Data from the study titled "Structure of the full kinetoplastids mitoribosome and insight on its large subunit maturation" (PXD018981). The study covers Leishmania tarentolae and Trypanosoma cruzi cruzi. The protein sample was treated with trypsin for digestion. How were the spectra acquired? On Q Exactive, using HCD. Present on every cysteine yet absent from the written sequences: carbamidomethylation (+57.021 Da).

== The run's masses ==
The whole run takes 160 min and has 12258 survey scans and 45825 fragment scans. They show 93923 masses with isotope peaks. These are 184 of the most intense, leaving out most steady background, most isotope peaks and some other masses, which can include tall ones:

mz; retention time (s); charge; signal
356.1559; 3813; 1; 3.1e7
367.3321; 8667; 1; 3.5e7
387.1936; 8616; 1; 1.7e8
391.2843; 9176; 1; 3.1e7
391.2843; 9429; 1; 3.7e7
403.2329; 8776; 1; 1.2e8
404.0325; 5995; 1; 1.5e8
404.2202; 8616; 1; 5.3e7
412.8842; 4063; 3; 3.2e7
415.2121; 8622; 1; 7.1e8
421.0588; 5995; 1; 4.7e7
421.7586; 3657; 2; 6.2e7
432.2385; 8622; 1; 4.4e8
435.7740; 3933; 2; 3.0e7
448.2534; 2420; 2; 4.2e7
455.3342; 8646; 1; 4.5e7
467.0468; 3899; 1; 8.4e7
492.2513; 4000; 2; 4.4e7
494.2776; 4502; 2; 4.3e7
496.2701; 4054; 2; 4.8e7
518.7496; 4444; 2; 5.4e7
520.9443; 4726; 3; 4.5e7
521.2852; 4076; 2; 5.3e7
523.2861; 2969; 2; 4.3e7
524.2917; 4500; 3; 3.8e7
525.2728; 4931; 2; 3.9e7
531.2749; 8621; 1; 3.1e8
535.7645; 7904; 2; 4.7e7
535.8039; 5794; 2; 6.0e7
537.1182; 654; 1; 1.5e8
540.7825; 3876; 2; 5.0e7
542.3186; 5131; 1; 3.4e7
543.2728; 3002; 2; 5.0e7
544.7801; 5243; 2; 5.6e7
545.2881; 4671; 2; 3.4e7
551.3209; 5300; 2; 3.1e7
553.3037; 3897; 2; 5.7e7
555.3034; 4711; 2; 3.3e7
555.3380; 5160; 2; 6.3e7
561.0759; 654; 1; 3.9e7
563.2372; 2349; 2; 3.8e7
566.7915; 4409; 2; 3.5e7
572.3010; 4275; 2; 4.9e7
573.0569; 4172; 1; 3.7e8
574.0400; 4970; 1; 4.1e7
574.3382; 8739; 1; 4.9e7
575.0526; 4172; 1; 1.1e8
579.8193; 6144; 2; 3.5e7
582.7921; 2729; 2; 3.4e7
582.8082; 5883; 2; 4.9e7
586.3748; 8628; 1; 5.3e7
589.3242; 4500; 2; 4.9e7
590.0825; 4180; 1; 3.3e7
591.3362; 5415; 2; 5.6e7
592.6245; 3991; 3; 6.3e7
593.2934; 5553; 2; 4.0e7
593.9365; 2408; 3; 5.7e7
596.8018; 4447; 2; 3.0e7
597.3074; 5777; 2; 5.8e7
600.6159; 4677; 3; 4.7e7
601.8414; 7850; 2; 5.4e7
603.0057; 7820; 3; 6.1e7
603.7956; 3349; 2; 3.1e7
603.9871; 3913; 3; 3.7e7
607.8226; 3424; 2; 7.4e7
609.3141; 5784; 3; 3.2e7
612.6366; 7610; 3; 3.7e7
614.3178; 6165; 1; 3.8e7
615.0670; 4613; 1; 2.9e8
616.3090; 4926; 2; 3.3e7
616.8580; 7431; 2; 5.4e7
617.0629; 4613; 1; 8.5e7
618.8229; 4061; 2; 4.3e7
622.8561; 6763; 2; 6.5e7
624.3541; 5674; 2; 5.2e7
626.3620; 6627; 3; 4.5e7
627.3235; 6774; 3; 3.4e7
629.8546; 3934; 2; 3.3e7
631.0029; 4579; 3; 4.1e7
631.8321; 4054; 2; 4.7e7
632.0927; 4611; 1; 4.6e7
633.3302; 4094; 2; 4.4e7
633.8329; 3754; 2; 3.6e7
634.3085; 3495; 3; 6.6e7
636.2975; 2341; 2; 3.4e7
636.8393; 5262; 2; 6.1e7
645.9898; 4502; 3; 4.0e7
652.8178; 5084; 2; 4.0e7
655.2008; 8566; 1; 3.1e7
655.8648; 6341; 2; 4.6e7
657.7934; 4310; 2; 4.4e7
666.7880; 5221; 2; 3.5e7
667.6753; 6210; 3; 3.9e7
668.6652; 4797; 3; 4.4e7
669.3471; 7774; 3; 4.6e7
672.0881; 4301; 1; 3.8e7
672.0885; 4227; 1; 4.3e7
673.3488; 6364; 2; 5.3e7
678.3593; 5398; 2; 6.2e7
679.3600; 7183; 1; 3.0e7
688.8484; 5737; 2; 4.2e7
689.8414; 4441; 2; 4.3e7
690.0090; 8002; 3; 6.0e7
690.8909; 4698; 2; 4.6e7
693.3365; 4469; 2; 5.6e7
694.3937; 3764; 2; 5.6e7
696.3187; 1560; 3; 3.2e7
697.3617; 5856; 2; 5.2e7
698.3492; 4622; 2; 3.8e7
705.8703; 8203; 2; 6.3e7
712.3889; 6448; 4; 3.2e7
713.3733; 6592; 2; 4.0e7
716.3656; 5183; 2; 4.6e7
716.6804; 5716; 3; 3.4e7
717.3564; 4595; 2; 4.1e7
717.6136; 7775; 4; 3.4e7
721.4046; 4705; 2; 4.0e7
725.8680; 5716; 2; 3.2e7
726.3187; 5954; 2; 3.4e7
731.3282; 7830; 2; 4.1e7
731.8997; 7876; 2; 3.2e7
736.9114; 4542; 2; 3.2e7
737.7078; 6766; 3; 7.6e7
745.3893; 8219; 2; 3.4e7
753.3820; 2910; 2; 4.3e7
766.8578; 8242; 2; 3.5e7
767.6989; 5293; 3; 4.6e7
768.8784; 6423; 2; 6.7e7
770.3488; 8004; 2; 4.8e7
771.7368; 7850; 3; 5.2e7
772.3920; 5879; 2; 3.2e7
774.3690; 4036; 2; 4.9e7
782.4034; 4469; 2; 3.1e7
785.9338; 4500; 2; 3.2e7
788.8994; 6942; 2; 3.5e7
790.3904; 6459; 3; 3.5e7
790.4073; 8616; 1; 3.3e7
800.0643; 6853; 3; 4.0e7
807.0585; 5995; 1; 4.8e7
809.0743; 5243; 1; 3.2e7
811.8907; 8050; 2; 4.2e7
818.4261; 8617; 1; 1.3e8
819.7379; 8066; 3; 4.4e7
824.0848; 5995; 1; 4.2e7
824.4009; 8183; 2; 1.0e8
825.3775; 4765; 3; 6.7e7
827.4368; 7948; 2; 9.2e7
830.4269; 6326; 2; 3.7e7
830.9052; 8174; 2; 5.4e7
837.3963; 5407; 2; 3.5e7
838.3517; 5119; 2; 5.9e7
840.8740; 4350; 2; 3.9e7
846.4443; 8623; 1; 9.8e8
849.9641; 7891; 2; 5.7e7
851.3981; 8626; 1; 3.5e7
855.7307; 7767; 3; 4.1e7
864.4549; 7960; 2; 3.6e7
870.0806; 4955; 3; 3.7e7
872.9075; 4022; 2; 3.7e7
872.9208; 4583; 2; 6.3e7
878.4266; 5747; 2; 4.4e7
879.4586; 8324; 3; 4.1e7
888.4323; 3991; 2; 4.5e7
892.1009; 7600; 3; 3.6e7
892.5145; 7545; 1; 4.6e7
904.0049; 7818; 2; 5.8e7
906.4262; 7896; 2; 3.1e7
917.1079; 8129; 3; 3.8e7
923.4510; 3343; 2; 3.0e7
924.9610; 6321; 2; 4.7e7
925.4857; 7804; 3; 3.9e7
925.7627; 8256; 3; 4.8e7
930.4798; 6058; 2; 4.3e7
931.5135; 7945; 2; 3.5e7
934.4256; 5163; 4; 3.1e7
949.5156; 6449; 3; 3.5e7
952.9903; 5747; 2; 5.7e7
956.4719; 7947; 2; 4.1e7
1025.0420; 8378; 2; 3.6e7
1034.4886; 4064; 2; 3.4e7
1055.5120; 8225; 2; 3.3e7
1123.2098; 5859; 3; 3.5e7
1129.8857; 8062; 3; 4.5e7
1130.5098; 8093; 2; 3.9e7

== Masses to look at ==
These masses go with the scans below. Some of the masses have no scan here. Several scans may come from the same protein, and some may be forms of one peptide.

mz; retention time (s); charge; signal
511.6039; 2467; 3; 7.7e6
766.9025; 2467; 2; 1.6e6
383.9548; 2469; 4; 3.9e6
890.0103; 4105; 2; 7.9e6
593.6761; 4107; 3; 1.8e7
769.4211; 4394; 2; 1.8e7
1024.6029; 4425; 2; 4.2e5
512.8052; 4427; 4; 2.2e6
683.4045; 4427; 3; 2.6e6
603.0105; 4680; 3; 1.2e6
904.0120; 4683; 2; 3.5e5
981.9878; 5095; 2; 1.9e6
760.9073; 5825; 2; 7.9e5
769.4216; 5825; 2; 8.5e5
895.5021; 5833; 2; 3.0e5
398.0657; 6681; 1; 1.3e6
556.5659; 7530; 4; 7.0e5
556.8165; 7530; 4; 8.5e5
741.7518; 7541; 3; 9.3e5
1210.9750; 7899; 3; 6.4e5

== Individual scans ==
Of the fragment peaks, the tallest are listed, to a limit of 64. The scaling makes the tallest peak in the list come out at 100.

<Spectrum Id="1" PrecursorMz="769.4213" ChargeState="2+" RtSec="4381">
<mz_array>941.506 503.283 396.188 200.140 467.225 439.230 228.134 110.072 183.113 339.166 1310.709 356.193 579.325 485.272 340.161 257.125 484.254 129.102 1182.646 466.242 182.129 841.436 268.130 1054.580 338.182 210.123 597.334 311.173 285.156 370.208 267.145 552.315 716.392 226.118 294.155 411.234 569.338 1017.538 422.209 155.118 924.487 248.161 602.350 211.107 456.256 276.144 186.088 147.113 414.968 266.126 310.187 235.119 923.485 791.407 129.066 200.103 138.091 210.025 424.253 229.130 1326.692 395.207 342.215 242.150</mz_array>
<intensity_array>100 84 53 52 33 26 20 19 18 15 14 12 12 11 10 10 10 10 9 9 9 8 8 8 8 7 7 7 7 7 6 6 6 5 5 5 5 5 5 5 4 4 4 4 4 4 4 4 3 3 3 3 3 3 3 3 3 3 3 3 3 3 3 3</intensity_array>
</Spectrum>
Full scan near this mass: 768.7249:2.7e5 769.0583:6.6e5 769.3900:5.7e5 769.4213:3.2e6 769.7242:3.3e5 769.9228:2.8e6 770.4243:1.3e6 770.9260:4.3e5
Identified fragments:
y1 +K 147.113
y2 +T 248.161
y5 +PGT 503.283
y6 +V 602.350
y7 +N 716.392
y9 +PQ 941.506
y10 +I 1054.580
y12 +GA 1182.646
y14 +GA 1310.709
b2 +QV 228.134
b3 +G 285.156
b4 +A 356.193
b6 +GA 484.254
b7 +I 597.334
y1-H2O 129.102
y5-H2O 485.272
y9-H2O 923.485
y9-NH3 924.487
b2-H2O 210.123
b2-NH3 211.107
b3-H2O 267.145
b3-NH3 268.130
b4-H2O 338.182
b4-NH3 339.166
b5-H2O 395.207
b5-NH3 396.188
b6-H2O 466.242
b6-NH3 467.225
b7-H2O 579.325
b11-H2O 1017.538
a2 200.140
a6 456.256
a7 569.338
int GA 129.066
int GAG 186.088
int AGA 200.103
int PQ 226.118
int GAI 242.150
int GAGA 257.125
int NVP 311.173
int PQN 340.161
int PQNV 439.230
Leading candidate: QVGAGAIPQNVPGTTK - 99%

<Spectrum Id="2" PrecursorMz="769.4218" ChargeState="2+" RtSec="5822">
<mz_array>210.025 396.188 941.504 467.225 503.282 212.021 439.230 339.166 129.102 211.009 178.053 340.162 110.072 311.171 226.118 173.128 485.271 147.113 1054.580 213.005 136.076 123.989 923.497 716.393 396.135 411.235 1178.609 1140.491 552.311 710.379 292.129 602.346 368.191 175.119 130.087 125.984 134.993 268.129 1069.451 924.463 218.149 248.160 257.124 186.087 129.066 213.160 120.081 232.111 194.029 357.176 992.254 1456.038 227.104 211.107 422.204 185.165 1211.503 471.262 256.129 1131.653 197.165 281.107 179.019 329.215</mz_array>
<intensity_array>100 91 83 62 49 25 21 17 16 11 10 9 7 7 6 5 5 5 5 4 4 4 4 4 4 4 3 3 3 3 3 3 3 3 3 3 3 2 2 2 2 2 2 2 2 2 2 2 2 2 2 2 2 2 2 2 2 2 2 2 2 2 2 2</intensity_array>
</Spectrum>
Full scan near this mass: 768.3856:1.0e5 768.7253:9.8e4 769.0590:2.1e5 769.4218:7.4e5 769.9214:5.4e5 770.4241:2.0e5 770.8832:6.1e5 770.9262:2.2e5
Same precursor as scan 1, but 24 min later. Shared peaks include that scan's y1, y2, y5, y6, y7, y9 and y10.
Identified fragments:
y1 +K 147.113
y2 +T 248.160
y5 +PGT 503.282
y6 +V 602.346
y7 +N 716.393
y9 +PQ 941.504
y10 +I 1054.580
y1-H2O 129.102
y1-NH3 130.087
y5-H2O 485.271
y9-H2O 923.497
b2-NH3 211.107
b3-NH3 268.129
b4-NH3 339.166
b5-NH3 396.188
b6-NH3 467.225
int GA 129.066
int GAG 186.087
int PQ 226.118
int PGT 256.129
int GAGA 257.124
int NVP 311.171
int PQN 340.162
int PGTT 357.176
int NVPG 368.191
int PQNV 439.230
Leading candidate: QVGAGAIPQNVPGTTK - 90%

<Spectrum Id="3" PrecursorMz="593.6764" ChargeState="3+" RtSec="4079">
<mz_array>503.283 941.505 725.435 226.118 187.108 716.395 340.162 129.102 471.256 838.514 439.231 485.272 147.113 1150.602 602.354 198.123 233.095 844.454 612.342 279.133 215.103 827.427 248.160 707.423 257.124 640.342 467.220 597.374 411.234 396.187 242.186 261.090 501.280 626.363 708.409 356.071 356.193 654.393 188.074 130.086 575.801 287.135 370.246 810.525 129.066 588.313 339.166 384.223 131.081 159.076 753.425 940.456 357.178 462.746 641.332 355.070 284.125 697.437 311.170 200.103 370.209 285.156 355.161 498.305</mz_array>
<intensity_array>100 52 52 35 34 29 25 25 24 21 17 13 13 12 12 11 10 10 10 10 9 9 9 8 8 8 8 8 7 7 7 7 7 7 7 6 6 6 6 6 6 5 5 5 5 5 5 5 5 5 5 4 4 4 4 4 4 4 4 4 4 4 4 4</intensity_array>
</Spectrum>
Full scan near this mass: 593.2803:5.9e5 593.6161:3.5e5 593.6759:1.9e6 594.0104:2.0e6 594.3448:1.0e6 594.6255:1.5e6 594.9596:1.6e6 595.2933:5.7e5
Compared with scan 2, the neutral mass is about 241.18 Da heavier. Shared peaks include that scan's y1, y2, y5, y6, y7 and y9.
Identified fragments:
y1 +K 147.113
y2 +T 248.160
y5 +PGT 503.283
y6 +V 602.354
y7 +N 716.395
y8 +Q 844.454
y9 +P 941.505
y9^2 471.256
b2 +IK 242.186
b3 +Q 370.246
b6 +VGA 597.374
b7 +G 654.393
b8 +A 725.435
b9 +I 838.514
y1-H2O 129.102
y1-NH3 130.086
y5-H2O 485.272
y8-NH3 827.427
y9-NH3^2 462.746
b8-H2O 707.423
b8-NH3 708.409
a8 697.437
a9 810.525
int GA 129.066
int GT-CO 131.081
int GT 159.076
int PQ-CO 198.123
int AGA 200.103
int PQ 226.118
int GAGA 257.124
int QVG 285.156
int NVP 311.170
int PQN 340.162
int QVGA 356.193
int PGTT 357.178
int PQNV 439.231
Leading candidate: IKQVGAGAIPQNVPGTTK - 99%
Probably co-isolated: DVSAQMPLSQHSPAASR (3+, m/z 594.63): b2 215.103, y5 501.280, y6 588.313, y9 940.456, y11 1150.602

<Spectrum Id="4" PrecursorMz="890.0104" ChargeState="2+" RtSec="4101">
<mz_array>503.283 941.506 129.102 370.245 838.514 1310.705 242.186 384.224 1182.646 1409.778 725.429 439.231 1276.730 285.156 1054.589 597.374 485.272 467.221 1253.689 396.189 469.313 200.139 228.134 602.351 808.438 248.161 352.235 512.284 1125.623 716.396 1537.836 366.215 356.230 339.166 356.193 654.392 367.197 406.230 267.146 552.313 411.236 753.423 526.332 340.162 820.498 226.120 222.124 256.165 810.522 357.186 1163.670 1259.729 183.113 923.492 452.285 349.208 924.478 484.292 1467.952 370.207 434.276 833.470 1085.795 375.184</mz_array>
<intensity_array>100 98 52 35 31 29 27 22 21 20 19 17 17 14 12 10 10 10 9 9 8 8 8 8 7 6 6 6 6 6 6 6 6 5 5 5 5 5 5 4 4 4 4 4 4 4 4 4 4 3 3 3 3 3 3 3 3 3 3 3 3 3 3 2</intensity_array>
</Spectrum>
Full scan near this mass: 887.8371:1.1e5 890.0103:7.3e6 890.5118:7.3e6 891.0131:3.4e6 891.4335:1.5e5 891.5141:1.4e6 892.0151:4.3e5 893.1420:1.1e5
The same neutral mass as scan 3, at another charge and at about the same time. Recurring here: scan 3's b7, b8, b9, y2, y5, y6, y7 and y9.
Identified fragments:
y2 +TK 248.161
y3 +T 349.208
y4 +G 406.230
y5 +P 503.283
y6 +V 602.351
y7 +N 716.396
y9 +PQ 941.506
y10 +I 1054.589
y11 +A 1125.623
y12 +G 1182.646
y13 +A 1253.689
y14 +G 1310.705
y15 +V 1409.778
y16 +Q 1537.836
y17^2 +K 833.470
b2 +IK 242.186
b3 +Q 370.245
b4 +V 469.313
b5 +G 526.332
b6 +A 597.374
b7 +G 654.392
b8 +A 725.429
b9 +I 838.514
b13 1276.730
y1-H2O 129.102
y5-H2O 485.272
y9-H2O 923.492
y9-NH3 924.478
b3-H2O 352.235
b4-NH3 452.285
b9-H2O 820.498
b17-NH3^2 808.438
a9 810.522
int QV-CO 200.139
int PQ 226.120
int QV 228.134
int QVG 285.156
int PQN 340.162
int QVGA 356.193
int KQV 356.230
int PQNV 439.231
Leading candidate: IKQVGAGAIPQNVPGTTK - 99%

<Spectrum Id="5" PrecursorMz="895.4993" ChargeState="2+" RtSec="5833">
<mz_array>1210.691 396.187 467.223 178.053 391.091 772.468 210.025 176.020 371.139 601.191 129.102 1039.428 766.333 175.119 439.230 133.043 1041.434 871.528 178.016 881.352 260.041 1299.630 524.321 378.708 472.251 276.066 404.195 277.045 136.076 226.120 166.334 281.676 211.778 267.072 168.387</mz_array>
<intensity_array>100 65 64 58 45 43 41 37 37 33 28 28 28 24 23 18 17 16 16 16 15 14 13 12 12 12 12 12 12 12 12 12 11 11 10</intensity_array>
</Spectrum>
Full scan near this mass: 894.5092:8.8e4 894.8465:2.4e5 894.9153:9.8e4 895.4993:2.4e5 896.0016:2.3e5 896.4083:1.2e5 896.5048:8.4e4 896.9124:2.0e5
Identified fragments:
y1 +R 175.119
y7 772.468
y8 +V 871.528
y11 +PQN 1210.691
b5 396.187
b6 +A 467.223
a6 439.230
Leading candidate: (-17.03)-QVGAGAIPQNVPGTTKLR - 90%

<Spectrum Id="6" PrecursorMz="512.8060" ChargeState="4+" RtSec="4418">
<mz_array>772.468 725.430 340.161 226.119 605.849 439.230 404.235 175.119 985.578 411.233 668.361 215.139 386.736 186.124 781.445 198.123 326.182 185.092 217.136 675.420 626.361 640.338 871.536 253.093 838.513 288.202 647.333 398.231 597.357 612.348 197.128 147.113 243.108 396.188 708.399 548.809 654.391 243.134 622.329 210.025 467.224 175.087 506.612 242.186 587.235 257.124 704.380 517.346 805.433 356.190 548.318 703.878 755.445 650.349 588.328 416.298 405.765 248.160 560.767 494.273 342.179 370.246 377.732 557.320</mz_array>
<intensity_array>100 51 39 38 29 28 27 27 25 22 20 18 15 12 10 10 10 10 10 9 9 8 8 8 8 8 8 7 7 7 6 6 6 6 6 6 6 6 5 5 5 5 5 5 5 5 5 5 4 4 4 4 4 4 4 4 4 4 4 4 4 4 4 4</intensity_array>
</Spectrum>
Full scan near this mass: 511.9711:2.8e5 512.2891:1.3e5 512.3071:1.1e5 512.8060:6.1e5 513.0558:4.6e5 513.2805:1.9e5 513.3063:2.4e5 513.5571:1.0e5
Compared with scan 3, this peptide measures about 269.19 Da heavier. The peaks in common include scan 3's b2, b3, b7, b8 and b9. Moved by the same mass: that scan's y1 to 416.298 (y3 here), y2 to 517.346 (y4 here), y5 to 772.468 (y7 here), y6 to 871.536 (y8 here), y7 to 985.578 (y9 here).
Identified fragments:
y1 +R 175.119
y2 +L 288.202
y3 +K 416.298
y4 +T 517.346
y6 +GT 675.420
y7 +P 772.468
y7^2 386.736
y8 +V 871.536
y9 +N 985.578
y10^2 +Q 557.320
y11^2 +P 605.849
y11^3 404.235
b2 +IK 242.186
b3 +Q 370.246
b7 654.391
b8 +A 725.430
b9 +I 838.513
y7-NH3 755.445
y7-H2O^2 377.732
y10-H2O^2 548.318
y10-NH3^2 548.809
y16-H2O^2 781.445
b8-NH3 708.399
int VP 197.128
int PQ-CO 198.123
int PQ 226.119
int QN 243.108
int GAGA 257.124
int PQN 340.161
int QNV 342.179
int QVGA 356.190
int PQNV 439.230
Leading candidate: IKQVGAGAIPQNVPGTTKLR - 99%

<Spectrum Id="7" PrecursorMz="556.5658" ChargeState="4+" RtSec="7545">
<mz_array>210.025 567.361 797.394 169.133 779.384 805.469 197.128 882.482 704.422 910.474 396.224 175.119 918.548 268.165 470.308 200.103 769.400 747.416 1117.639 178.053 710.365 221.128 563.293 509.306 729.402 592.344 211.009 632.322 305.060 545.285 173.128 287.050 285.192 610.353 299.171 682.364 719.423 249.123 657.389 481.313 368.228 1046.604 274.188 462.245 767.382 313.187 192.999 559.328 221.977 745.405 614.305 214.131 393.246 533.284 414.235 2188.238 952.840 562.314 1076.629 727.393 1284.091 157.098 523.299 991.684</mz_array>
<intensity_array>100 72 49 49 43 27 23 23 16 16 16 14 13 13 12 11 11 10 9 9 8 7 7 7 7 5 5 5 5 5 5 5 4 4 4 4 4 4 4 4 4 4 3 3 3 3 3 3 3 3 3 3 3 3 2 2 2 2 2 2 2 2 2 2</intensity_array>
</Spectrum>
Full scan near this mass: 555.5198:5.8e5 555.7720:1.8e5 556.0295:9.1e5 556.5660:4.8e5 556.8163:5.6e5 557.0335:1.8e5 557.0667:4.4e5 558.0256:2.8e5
Identified fragments:
y1 +R 175.119
y2 +V 274.188
y4 +PV 470.308
y5 +P 567.361
y6 +H 704.422
y7 +T 805.469
y8 +L 918.548
y9 +Q 1046.604
y10 +A 1117.639
y10^2 559.328
y12^2 +PV 657.389
b2 +GR 214.131
b4 +TF 462.245
b5 +T 563.293
b6 +F 710.365
b7 +S 797.394
b8 +I 910.474
b5-H2O 545.285
b7-H2O 779.384
a6 682.364
a7 769.400
a8 882.482
int PV-CO 169.133
int PV 197.128
int AQ 200.103
int TF-CO 221.128
int TF 249.123
int PVA 268.165
int VAQ 299.171
int AQL 313.187
int PPVV 393.246
int PVAQ 396.224
int AQLT 414.235
int PVAQL 509.306
int PVAQLT 610.353
Leading candidate: GRTFTFSIPVAQLTHPPVVR - 99%

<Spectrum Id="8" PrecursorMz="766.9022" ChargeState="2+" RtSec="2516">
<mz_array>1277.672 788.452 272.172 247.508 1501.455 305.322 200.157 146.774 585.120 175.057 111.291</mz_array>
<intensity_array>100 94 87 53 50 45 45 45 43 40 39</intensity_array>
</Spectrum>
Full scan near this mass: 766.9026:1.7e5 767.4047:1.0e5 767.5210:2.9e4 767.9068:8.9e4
Identified fragments:
y2 +PR 272.172
y7 788.452
y12 1277.672
Leading candidate: ASPPGFSTPPGKHPR - 60%

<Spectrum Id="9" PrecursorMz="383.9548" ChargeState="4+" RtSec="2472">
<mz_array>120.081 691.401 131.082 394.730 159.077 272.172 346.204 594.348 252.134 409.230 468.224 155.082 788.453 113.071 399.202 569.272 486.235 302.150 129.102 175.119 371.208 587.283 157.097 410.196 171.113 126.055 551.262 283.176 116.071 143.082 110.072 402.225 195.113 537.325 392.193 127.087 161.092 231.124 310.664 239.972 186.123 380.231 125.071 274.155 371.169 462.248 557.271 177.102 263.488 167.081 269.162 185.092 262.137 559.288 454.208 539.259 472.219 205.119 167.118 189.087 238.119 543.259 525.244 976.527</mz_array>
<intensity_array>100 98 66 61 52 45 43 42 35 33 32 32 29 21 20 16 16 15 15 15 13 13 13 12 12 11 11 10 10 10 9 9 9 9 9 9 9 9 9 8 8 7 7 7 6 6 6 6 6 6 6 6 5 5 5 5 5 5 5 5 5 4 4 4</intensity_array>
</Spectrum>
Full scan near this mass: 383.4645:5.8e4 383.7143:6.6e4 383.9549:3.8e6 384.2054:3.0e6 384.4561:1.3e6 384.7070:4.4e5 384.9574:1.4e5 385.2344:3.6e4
Identified fragments:
y1 +R 175.119
y2 +P 272.172
y3 +H 409.230
y3^2 205.119
y4 +K 537.325
y5 +G 594.348
y6 +P 691.401
y6^2 346.204
y7 +P 788.453
y7^2 394.730
y7^3 263.488
y9 +ST 976.527
b2 +AS 159.077
b6 557.271
b3-H2O 238.119
b5-H2O 392.193
b6-H2O 539.259
a2 131.082
int PG-CO 127.087
int PG 155.082
int SP-CO 157.097
int ST-CO 161.092
int SP-H2O 167.081
int PP-CO 167.118
int SP 185.092
int GK 186.123
int ST 189.087
int PP 195.113
int PPG 252.134
int PGK 283.176
int PGF 302.150
int PPGK 380.231
int PPGF 399.202
int PPGFS 486.235
int PPGFST 587.283
imm. H 110.072
imm. F 120.081
Leading candidate: ASPPGFSTPPGKHPR - 99%

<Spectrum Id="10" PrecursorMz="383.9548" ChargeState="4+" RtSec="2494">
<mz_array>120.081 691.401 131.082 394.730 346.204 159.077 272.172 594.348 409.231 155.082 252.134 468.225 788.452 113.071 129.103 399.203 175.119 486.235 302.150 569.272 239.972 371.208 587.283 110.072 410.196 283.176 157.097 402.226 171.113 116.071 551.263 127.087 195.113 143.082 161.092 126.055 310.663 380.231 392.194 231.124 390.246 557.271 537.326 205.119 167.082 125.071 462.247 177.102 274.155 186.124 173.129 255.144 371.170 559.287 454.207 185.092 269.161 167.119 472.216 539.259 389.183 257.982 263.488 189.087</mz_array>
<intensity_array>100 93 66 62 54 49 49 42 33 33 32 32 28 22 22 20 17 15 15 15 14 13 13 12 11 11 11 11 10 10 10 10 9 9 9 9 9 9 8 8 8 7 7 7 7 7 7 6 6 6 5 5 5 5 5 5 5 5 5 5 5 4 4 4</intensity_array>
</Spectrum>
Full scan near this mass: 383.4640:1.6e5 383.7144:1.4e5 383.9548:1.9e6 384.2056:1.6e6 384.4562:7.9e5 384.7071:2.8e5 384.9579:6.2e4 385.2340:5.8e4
The same precursor as scan 9 and at about the same time. Recurring here: that scan's y3^2, y4, y5, y6, y6^2, y7, y7^2 and y7^3.
Identified fragments:
y1 +R 175.119
y2 +P 272.172
y3 +H 409.231
y3^2 205.119
y4 +K 537.326
y5 +G 594.348
y6 +P 691.401
y6^2 346.204
y7 +P 788.452
y7^2 394.730
y7^3 263.488
b2 +AS 159.077
b6 557.271
y2-NH3 255.144
b5-H2O 392.194
b6-H2O 539.259
a2 131.082
int PG-CO 127.087
int PG 155.082
int SP-CO 157.097
int ST-CO 161.092
int SP-H2O 167.082
int PP-CO 167.119
int SP 185.092
int GK 186.124
int ST 189.087
int PP 195.113
int PPG 252.134
int PGK 283.176
int PGF 302.150
int PPGK 380.231
int PGFS 389.183
int PPGF 399.203
int PPGFS 486.235
int PPGFST 587.283
imm. H 110.072
imm. F 120.081
Leading candidate: ASPPGFSTPPGKHPR - 99%

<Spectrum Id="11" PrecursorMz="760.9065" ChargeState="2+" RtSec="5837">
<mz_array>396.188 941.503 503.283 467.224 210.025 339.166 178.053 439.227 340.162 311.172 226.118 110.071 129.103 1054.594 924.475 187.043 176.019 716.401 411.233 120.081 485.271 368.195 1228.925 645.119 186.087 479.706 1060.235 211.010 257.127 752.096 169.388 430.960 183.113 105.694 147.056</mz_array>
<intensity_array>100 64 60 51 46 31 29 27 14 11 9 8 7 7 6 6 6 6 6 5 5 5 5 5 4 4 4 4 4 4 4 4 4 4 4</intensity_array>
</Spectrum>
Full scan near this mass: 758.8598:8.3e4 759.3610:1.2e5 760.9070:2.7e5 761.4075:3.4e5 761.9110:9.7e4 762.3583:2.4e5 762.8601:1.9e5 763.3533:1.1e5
Against scan 1, this peptide measures about 17.03 Da lighter. The peaks in common include that scan's y5, y7, y9 and y10. Moved by the same mass: that scan's b4 to 339.166, b6 to 467.224.
Identified fragments:
y5 503.283
y7 +NV 716.401
y9 +PQ 941.503
y10 +I 1054.594
b4 339.166
b5 +G 396.188
b6 +A 467.224
y1-H2O 129.103
y5-H2O 485.271
y9-NH3 924.475
a2 183.113
a4 311.172
a5 368.195
a6 439.227
int GAG 186.087
int PQ 226.118
int GAGA 257.127
int PQN 340.162
Leading candidate: (-17.03)-QVGAGAIPQNVPGTTK - 90%

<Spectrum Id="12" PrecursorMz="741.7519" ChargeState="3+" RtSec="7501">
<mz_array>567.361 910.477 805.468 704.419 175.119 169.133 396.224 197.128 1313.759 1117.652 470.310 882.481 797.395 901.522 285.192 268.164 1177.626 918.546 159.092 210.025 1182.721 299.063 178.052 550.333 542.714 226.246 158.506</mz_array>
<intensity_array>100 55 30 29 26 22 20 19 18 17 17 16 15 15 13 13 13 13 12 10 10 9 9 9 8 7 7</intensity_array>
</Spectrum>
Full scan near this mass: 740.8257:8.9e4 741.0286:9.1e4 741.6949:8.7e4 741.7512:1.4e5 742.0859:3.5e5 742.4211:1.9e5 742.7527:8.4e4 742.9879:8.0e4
The same neutral mass as scan 7, at another charge. The peaks in common include that scan's b8, y1, y4, y5, y6, y7, y8 and y10.
Identified fragments:
y1 +R 175.119
y4 +PVV 470.310
y5 +P 567.361
y6 +H 704.419
y7 +T 805.468
y8 +L 918.546
y10 +AQ 1117.652
y12 +PV 1313.759
b7 797.395
b8 +I 910.477
b11 +PVA 1177.626
y5-NH3 550.333
y8-NH3 901.522
a8 882.481
int PV-CO 169.133
int PV 197.128
int PVA 268.164
int PVAQ 396.224
Leading candidate: GRTFTFSIPVAQLTHPPVVR - 99%

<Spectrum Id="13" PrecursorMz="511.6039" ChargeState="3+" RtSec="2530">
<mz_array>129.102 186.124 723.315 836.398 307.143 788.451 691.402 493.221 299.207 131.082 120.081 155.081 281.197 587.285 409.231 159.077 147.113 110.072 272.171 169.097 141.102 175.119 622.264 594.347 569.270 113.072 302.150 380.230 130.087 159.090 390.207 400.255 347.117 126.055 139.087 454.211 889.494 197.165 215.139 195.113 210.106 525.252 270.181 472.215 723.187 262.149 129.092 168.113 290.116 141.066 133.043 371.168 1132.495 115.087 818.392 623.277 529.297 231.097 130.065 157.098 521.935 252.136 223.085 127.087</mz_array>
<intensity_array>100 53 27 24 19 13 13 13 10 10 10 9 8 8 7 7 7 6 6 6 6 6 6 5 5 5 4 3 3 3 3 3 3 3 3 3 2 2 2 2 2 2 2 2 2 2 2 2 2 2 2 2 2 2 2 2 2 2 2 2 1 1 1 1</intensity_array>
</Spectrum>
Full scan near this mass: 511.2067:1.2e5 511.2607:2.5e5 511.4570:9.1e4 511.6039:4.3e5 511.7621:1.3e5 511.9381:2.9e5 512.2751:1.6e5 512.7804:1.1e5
Same neutral mass as scan 9, at another charge. Shared peaks include scan 9's b2, y1, y2, y3, y5, y6 and y7.
Identified fragments:
y1 +R 175.119
y2 +P 272.171
y3 +H 409.231
y5 +GK 594.347
y6 +P 691.402
y7 +P 788.451
y8 +T 889.494
b2 +AS 159.077
b2-H2O 141.066
a2 131.082
imm. H 110.072
imm. F 120.081
Leading candidate: ASPPGFSTPPGKHPR - 99%
Probably co-isolated: GKITEWCK (2+, m/z 511.26): y1 147.113, b2 186.124, b3 299.207, y2 307.143, b4 400.255, y3 493.221, b5 529.297, y4 622.264, y5 723.315, y6 836.398

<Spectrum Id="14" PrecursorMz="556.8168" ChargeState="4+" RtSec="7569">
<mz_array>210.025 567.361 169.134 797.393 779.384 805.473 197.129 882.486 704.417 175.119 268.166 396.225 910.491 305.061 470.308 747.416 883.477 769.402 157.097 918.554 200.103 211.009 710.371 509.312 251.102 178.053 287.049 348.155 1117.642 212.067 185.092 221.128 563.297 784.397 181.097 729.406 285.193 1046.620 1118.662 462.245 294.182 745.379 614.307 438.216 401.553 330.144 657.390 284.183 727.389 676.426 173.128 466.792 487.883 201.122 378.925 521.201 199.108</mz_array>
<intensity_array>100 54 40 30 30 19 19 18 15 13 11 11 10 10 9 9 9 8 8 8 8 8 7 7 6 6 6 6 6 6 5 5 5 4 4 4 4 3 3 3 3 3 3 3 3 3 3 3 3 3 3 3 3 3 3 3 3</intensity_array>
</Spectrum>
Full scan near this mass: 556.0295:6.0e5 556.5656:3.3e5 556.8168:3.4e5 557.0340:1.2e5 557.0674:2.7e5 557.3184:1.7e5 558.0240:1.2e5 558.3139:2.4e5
Identified fragments:
y1 +R 175.119
y4 +PVV 470.308
y5 +P 567.361
y5^2 284.183
y6 +H 704.417
y7 +T 805.473
y8 +L 918.554
y9 +Q 1046.620
y10 +A 1117.642
y12^2 +PV 657.390
b4 462.245
b5 +T 563.297
b6 +F 710.371
b7 +S 797.393
b8 +I 910.491
b7-H2O 779.384
a7 769.402
a8 882.486
int PVA 268.166
int PPV 294.182
int PVAQ 396.225
int PVAQL 509.312
Leading candidate: GRTFTFSIPVAQLTHPPVVR at M+1 - 99%

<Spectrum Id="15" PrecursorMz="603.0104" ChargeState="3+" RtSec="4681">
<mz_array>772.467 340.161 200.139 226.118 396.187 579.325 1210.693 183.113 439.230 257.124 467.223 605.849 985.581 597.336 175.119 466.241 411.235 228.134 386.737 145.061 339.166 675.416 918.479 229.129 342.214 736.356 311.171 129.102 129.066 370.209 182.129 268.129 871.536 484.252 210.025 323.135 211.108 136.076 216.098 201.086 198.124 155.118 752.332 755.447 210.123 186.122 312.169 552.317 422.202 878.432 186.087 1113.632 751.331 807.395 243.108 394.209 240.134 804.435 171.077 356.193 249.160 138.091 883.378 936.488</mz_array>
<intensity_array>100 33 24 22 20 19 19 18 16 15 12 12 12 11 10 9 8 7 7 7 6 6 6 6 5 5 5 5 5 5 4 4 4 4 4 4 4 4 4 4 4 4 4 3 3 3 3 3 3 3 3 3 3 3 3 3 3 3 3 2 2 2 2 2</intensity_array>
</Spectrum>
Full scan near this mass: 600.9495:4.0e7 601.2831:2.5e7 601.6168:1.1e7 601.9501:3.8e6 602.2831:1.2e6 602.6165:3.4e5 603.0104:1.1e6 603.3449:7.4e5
Compared with scan 5, this peptide measures about 17.03 Da heavier. Recurring here: scan 5's y1, y7, y8 and y11. Moved by the same mass: scan 5's b6 to 484.252.
Identified fragments:
y1 +R 175.119
y6 675.416
y7 +P 772.467
y7^2 386.737
y8 +V 871.536
y9 +N 985.581
y10 +Q 1113.632
y11 +P 1210.693
y11^2 605.849
b2 +QV 228.134
b4 +GA 356.193
b6 +GA 484.252
b7 +I 597.336
b10 +PQN 936.488
y7-NH3 755.447
b2-H2O 210.123
b2-NH3 211.108
b3-NH3 268.129
b4-NH3 339.166
b5-NH3 396.187
b6-H2O 466.241
b6-NH3 467.223
b7-H2O 579.325
b9-H2O 804.435
b10-H2O 918.479
a2 200.139
int GA 129.066
int GAG 186.087
int PQ-CO 198.124
int PQ 226.118
int QN 243.108
int GAGA 257.124
int NVP 311.171
int PQN 340.161
int PQNV 439.230
Leading candidate: QVGAGAIPQNVPGTTKLR - 99%

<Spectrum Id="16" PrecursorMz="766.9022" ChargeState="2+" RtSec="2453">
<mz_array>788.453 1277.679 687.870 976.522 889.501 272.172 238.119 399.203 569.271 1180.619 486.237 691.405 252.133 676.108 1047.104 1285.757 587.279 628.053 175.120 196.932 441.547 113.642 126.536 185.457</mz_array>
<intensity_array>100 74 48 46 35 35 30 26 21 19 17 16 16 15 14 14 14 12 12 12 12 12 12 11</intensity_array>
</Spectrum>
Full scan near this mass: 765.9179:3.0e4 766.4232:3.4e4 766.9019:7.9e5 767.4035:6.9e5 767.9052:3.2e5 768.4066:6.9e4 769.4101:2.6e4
The same neutral mass as scan 13, at another charge. Recurring here: that scan's y1, y2, y6, y7 and y8.
Identified fragments:
y1 +R 175.120
y2 +P 272.172
y6 691.405
y7 +P 788.453
y8 +T 889.501
y9 +S 976.522
y11 +GF 1180.619
y12 +P 1277.679
y13^2 +P 687.870
b3-H2O 238.119
int PPG 252.133
int PPGF 399.203
int PPGFS 486.237
Leading candidate: ASPPGFSTPPGKHPR - 99%

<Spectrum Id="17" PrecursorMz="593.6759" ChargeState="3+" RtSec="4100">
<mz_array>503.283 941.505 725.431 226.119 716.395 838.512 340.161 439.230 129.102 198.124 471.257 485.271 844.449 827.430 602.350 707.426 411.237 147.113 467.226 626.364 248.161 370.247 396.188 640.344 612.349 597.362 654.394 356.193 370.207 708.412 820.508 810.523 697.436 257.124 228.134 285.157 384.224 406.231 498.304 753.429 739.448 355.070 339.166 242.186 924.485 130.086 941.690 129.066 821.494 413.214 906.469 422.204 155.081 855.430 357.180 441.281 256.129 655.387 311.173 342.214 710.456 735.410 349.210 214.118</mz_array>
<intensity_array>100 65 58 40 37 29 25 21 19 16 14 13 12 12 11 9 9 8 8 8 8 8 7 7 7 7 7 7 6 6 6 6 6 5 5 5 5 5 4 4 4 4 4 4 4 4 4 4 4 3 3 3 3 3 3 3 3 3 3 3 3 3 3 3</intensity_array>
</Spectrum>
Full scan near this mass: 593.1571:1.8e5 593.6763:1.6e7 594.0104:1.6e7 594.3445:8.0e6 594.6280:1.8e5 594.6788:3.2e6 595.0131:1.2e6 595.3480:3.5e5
Same neutral mass as scan 4, at another charge and at about the same time. Recurring here: that scan's b9, y2, y3, y4, y5, y6, y7 and y9.
Identified fragments:
y1 +K 147.113
y2 +T 248.161
y3 +T 349.210
y4 +G 406.231
y5 +P 503.283
y6 +V 602.350
y7 +N 716.395
y8 +Q 844.449
y9 +P 941.505
y9^2 471.257
b2 +IK 242.186
b3 +Q 370.247
b7 654.394
b8 +A 725.431
b9 +I 838.512
y1-H2O 129.102
y1-NH3 130.086
y5-H2O 485.271
y8-NH3 827.430
y9-NH3 924.485
b8-H2O 707.426
b9-H2O 820.508
b9-NH3 821.494
a8 697.436
a9 810.523
int GA 129.066
int PG 155.081
int PQ-CO 198.124
int NV 214.118
int PQ 226.119
int QV 228.134
int PGT 256.129
int GAGA 257.124
int QVG 285.157
int NVP 311.173
int PQN 340.161
int QVGA 356.193
int PGTT 357.180
int PQNV 439.230
Leading candidate: IKQVGAGAIPQNVPGTTK - 99%

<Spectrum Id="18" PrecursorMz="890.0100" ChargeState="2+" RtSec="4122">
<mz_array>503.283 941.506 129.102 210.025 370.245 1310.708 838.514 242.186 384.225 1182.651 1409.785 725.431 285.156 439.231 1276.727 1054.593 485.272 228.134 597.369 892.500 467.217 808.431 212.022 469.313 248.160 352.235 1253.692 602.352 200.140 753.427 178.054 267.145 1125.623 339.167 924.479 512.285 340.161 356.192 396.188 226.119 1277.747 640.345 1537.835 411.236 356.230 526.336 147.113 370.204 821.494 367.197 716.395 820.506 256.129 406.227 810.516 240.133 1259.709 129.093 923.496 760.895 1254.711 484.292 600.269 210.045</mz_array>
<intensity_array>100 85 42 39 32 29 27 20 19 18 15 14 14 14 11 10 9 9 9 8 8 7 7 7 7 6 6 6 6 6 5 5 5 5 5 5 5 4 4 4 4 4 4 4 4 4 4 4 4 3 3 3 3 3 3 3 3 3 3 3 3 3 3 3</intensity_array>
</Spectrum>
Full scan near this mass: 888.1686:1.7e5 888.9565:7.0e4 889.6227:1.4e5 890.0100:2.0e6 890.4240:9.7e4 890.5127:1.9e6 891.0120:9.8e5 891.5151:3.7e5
The same neutral mass as scan 17, at another charge and at about the same time. Recurring here: scan 17's b9, y1, y2, y4, y5, y6, y7 and y9.
Identified fragments:
y1 +K 147.113
y2 +T 248.160
y4 +GT 406.227
y5 +P 503.283
y6 +V 602.352
y7 +N 716.395
y9 +PQ 941.506
y10 +I 1054.593
y11 +A 1125.623
y12 +G 1182.651
y13 +A 1253.692
y14 +G 1310.708
y15 +V 1409.785
y16 +Q 1537.835
b2 +IK 242.186
b3 +Q 370.245
b4 +V 469.313
b5 +G 526.336
b6 +A 597.369
b8 +GA 725.431
b9 +I 838.514
y1-H2O 129.102
y5-H2O 485.272
y9-H2O 923.496
y9-NH3 924.479
b3-H2O 352.235
b9-H2O 820.506
b9-NH3 821.494
b13-NH3 1259.709
a9 810.516
int QV-CO 200.140
int PQ 226.119
int QV 228.134
int PGT 256.129
int QVG 285.156
int PQN 340.161
int QVGA 356.192
int KQV 356.230
int PQNV 439.231
Leading candidate: IKQVGAGAIPQNVPGTTK - 99%

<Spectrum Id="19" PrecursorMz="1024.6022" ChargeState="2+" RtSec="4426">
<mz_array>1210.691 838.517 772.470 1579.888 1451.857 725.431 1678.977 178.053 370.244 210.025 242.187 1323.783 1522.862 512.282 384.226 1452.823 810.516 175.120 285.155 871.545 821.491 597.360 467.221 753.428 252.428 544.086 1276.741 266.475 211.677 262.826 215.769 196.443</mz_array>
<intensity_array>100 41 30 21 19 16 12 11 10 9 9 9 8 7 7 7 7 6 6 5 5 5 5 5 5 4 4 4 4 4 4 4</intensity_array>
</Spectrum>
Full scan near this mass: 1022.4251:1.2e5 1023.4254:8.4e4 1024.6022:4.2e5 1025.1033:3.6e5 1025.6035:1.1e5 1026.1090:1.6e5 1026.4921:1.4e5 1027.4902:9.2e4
Same neutral mass as scan 6, at another charge and at about the same time. Shared peaks include scan 6's b2, b3, b8, b9, y1, y7 and y8.
Identified fragments:
y1 +R 175.120
y7 772.470
y8 +V 871.545
y11 +PQN 1210.691
y12 +I 1323.783
y14 +GA 1451.857
y15 +A 1522.862
y16 +G 1579.888
y17 +V 1678.977
b2 +IK 242.187
b3 +Q 370.244
b8 725.431
b9 +I 838.517
b13 1276.741
y15-NH3^2 753.428
b9-NH3 821.491
a9 810.516
int QVG 285.155
Leading candidate: IKQVGAGAIPQNVPGTTKLR - 99%

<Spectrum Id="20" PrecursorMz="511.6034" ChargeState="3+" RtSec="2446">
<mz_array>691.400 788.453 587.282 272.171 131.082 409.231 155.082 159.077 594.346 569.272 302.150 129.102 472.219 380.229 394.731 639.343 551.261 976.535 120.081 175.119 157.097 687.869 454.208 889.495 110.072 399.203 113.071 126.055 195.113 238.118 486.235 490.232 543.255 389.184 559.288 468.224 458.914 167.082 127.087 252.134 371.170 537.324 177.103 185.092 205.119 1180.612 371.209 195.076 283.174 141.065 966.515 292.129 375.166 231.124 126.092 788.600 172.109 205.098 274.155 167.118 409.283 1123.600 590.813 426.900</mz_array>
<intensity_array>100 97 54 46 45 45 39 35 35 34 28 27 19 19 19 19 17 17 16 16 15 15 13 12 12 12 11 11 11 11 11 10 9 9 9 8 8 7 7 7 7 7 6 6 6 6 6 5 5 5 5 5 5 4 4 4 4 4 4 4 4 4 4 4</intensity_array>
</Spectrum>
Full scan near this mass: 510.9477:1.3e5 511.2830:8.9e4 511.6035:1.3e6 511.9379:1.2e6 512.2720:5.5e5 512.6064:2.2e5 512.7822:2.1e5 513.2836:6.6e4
Same neutral mass as scan 16, in a different charge state and at about the same time. Shared peaks include scan 16's y1, y2, y6, y7, y8, y9, y11 and y13^2.
Identified fragments:
y1 +R 175.119
y2 +P 272.171
y3 +H 409.231
y3^2 205.119
y4 +K 537.324
y5 +G 594.346
y6 +P 691.400
y7 +P 788.453
y7^2 394.731
y8 +T 889.495
y9 +S 976.535
y10 +F 1123.600
y11 +G 1180.612
y11^2 590.813
y12^2 +P 639.343
y13^2 +P 687.869
y13^3 458.914
b2 +AS 159.077
b2-H2O 141.065
b3-H2O 238.118
a2 131.082
int PG-CO 127.087
int PG 155.082
int SP-CO 157.097
int SP-H2O 167.082
int PP-CO 167.118
int GF-CO 177.103
int SP 185.092
int PP 195.113
int GF 205.098
int PPG 252.134
int PGK 283.174
int GFS 292.129
int PGF 302.150
int PPGK 380.229
int PGFS 389.184
int PPGF 399.203
int PPGFS 486.235
int PGFST 490.232
int PPGFST 587.282
imm. H 110.072
imm. F 120.081
Leading candidate: ASPPGFSTPPGKHPR - 99%

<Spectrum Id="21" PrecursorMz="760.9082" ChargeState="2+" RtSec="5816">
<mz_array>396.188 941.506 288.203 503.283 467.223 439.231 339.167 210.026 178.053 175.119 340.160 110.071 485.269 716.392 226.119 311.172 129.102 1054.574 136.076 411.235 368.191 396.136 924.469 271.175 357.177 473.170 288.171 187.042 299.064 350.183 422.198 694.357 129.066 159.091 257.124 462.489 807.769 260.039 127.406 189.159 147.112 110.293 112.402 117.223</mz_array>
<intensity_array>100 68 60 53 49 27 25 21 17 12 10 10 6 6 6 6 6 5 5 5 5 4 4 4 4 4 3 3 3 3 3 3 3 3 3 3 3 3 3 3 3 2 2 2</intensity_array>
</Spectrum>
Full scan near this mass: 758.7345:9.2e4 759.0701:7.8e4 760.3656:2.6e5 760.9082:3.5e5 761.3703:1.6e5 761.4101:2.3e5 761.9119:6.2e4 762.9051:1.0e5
Same precursor as scan 11 and at about the same time. Recurring here: that scan's b4, b5, b6, y5, y7 and y9.
Identified fragments:
y1 +K 147.112
y5 503.283
y7 +NV 716.392
y9 +PQ 941.506
b4 339.167
b5 +G 396.188
b6 +A 467.223
y1-H2O 129.102
y5-H2O 485.269
y9-NH3 924.469
a4 311.172
a5 368.191
a6 439.231
int GA 129.066
int PQ 226.119
int GAGA 257.124
int PQN 340.160
int PGTT 357.177
Leading candidate: (-17.03)-QVGAGAIPQNVPGTTK - 90%

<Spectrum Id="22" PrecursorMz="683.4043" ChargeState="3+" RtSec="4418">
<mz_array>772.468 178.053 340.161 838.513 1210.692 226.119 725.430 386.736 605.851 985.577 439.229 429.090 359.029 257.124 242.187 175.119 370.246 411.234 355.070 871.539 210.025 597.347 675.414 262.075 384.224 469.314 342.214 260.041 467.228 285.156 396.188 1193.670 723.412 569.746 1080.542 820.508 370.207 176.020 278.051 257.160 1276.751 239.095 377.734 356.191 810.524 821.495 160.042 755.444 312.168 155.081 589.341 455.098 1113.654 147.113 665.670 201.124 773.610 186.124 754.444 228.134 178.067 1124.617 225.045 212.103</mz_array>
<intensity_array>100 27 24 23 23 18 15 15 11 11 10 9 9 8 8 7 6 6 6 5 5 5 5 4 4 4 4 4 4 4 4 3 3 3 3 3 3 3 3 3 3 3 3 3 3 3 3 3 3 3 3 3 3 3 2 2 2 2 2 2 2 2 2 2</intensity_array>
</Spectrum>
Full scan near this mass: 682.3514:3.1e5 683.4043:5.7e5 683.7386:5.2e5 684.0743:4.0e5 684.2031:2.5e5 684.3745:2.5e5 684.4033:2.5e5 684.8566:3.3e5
Same neutral mass as scan 19, in a different charge state and at about the same time. The peaks in common include scan 19's b3, b8, b9, b13, y1, y7, y8 and y11.
Identified fragments:
y1 +R 175.119
y6 675.414
y7 +P 772.468
y7^2 386.736
y8 +V 871.539
y9 +N 985.577
y11 +PQ 1210.692
y11^2 605.851
b2 +IK 242.187
b3 +Q 370.246
b4 +V 469.314
b8 725.430
b9 +I 838.513
b12^2 +PQN 589.341
b13 +V 1276.751
y7-NH3 755.444
y7-H2O^2 377.734
y11-NH3 1193.670
b9-H2O 820.508
b9-NH3 821.495
a9 810.524
int PG 155.081
int PQ 226.119
int QV 228.134
int GAGA 257.124
int KQ 257.160
int QVG 285.156
int PQN 340.161
int QVGA 356.191
int PQNV 439.229
Leading candidate: IKQVGAGAIPQNVPGTTKLR - 99%

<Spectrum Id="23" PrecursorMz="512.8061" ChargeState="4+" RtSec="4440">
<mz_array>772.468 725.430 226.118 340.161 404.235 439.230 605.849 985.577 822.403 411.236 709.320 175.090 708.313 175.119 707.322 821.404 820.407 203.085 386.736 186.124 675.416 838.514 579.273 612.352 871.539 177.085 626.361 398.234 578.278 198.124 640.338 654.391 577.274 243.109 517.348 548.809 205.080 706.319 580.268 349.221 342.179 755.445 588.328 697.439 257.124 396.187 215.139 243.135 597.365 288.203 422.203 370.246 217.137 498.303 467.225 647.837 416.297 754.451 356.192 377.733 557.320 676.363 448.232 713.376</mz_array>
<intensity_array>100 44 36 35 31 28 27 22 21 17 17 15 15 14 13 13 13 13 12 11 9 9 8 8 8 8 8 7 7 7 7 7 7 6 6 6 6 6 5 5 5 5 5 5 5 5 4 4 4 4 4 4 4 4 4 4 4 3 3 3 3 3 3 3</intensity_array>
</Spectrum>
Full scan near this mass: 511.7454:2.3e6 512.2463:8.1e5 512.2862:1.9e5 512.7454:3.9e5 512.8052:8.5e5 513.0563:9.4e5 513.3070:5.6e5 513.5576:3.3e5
The same precursor as scan 6 and at about the same time. Recurring here: that scan's y6, y7, y7^2, y8, y9, y10^2, y11^2 and y11^3.
Identified fragments:
y1 +R 175.119
y2 +L 288.203
y3 +K 416.297
y4 +T 517.348
y6 +GT 675.416
y7 +P 772.468
y7^2 386.736
y8 +V 871.539
y9 +N 985.577
y10^2 +Q 557.320
y11^2 +P 605.849
y11^3 404.235
b3 +IKQ 370.246
b6 +VGA 597.365
b7 +G 654.391
b8 +A 725.430
b9 +I 838.514
y7-H2O 754.451
y7-NH3 755.445
y7-H2O^2 377.733
y10-NH3^2 548.809
a8 697.439
int PQ-CO 198.124
int PQ 226.118
int QN 243.109
int GAGA 257.124
int PQN 340.161
int QNV 342.179
int QVGA 356.192
int PQNV 439.230
Leading candidate: IKQVGAGAIPQNVPGTTKLR - 99%

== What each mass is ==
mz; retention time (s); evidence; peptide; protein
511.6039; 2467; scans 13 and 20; ASPPGFSTPPGKHPR; Uncharacterized protein (A0A640KU21)
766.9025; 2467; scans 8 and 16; ASPPGFSTPPGKHPR; Uncharacterized protein (A0A640KU21)
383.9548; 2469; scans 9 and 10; ASPPGFSTPPGKHPR; Uncharacterized protein (A0A640KU21)
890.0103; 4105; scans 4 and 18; IKQVGAGAIPQNVPGTTK; Uncharacterized protein (A0A640KU21)
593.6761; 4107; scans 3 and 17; IKQVGAGAIPQNVPGTTK; Uncharacterized protein (A0A640KU21)
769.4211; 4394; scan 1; QVGAGAIPQNVPGTTK; Uncharacterized protein (A0A640KU21)
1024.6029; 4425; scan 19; IKQVGAGAIPQNVPGTTKLR; Uncharacterized protein (A0A640KU21)
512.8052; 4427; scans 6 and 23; IKQVGAGAIPQNVPGTTKLR; Uncharacterized protein (A0A640KU21)
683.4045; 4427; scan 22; IKQVGAGAIPQNVPGTTKLR; Uncharacterized protein (A0A640KU21)
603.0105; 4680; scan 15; QVGAGAIPQNVPGTTKLR; Uncharacterized protein (A0A640KU21)
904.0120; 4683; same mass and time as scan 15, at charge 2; QVGAGAIPQNVPGTTKLR; Uncharacterized protein (A0A640KU21)
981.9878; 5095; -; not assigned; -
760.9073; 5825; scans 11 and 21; (-17.03)-QVGAGAIPQNVPGTTK; Uncharacterized protein (A0A640KU21)
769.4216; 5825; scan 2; QVGAGAIPQNVPGTTK; Uncharacterized protein (A0A640KU21)
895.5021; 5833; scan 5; (-17.03)-QVGAGAIPQNVPGTTKLR; Uncharacterized protein (A0A640KU21)
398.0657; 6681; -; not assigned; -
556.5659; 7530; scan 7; GRTFTFSIPVAQLTHPPVVR; Uncharacterized protein (A0A640KU21)
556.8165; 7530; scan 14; GRTFTFSIPVAQLTHPPVVR at M+1; Uncharacterized protein (A0A640KU21)
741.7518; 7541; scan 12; GRTFTFSIPVAQLTHPPVVR; Uncharacterized protein (A0A640KU21)
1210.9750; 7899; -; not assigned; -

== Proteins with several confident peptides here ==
- Scans 1, 2, 3, 4, 5, 6, 7, 9, 10, 11, 12, 13, 14, 15, 16, 17, 18, 19, 20, 21, 22 and 23: 6 peptides of Uncharacterized protein (LtaPh_3549900, A0A640KU21). These scans cover residues 36-70 and 76-95 of its 1020 residues. Scan 8 may belong here too.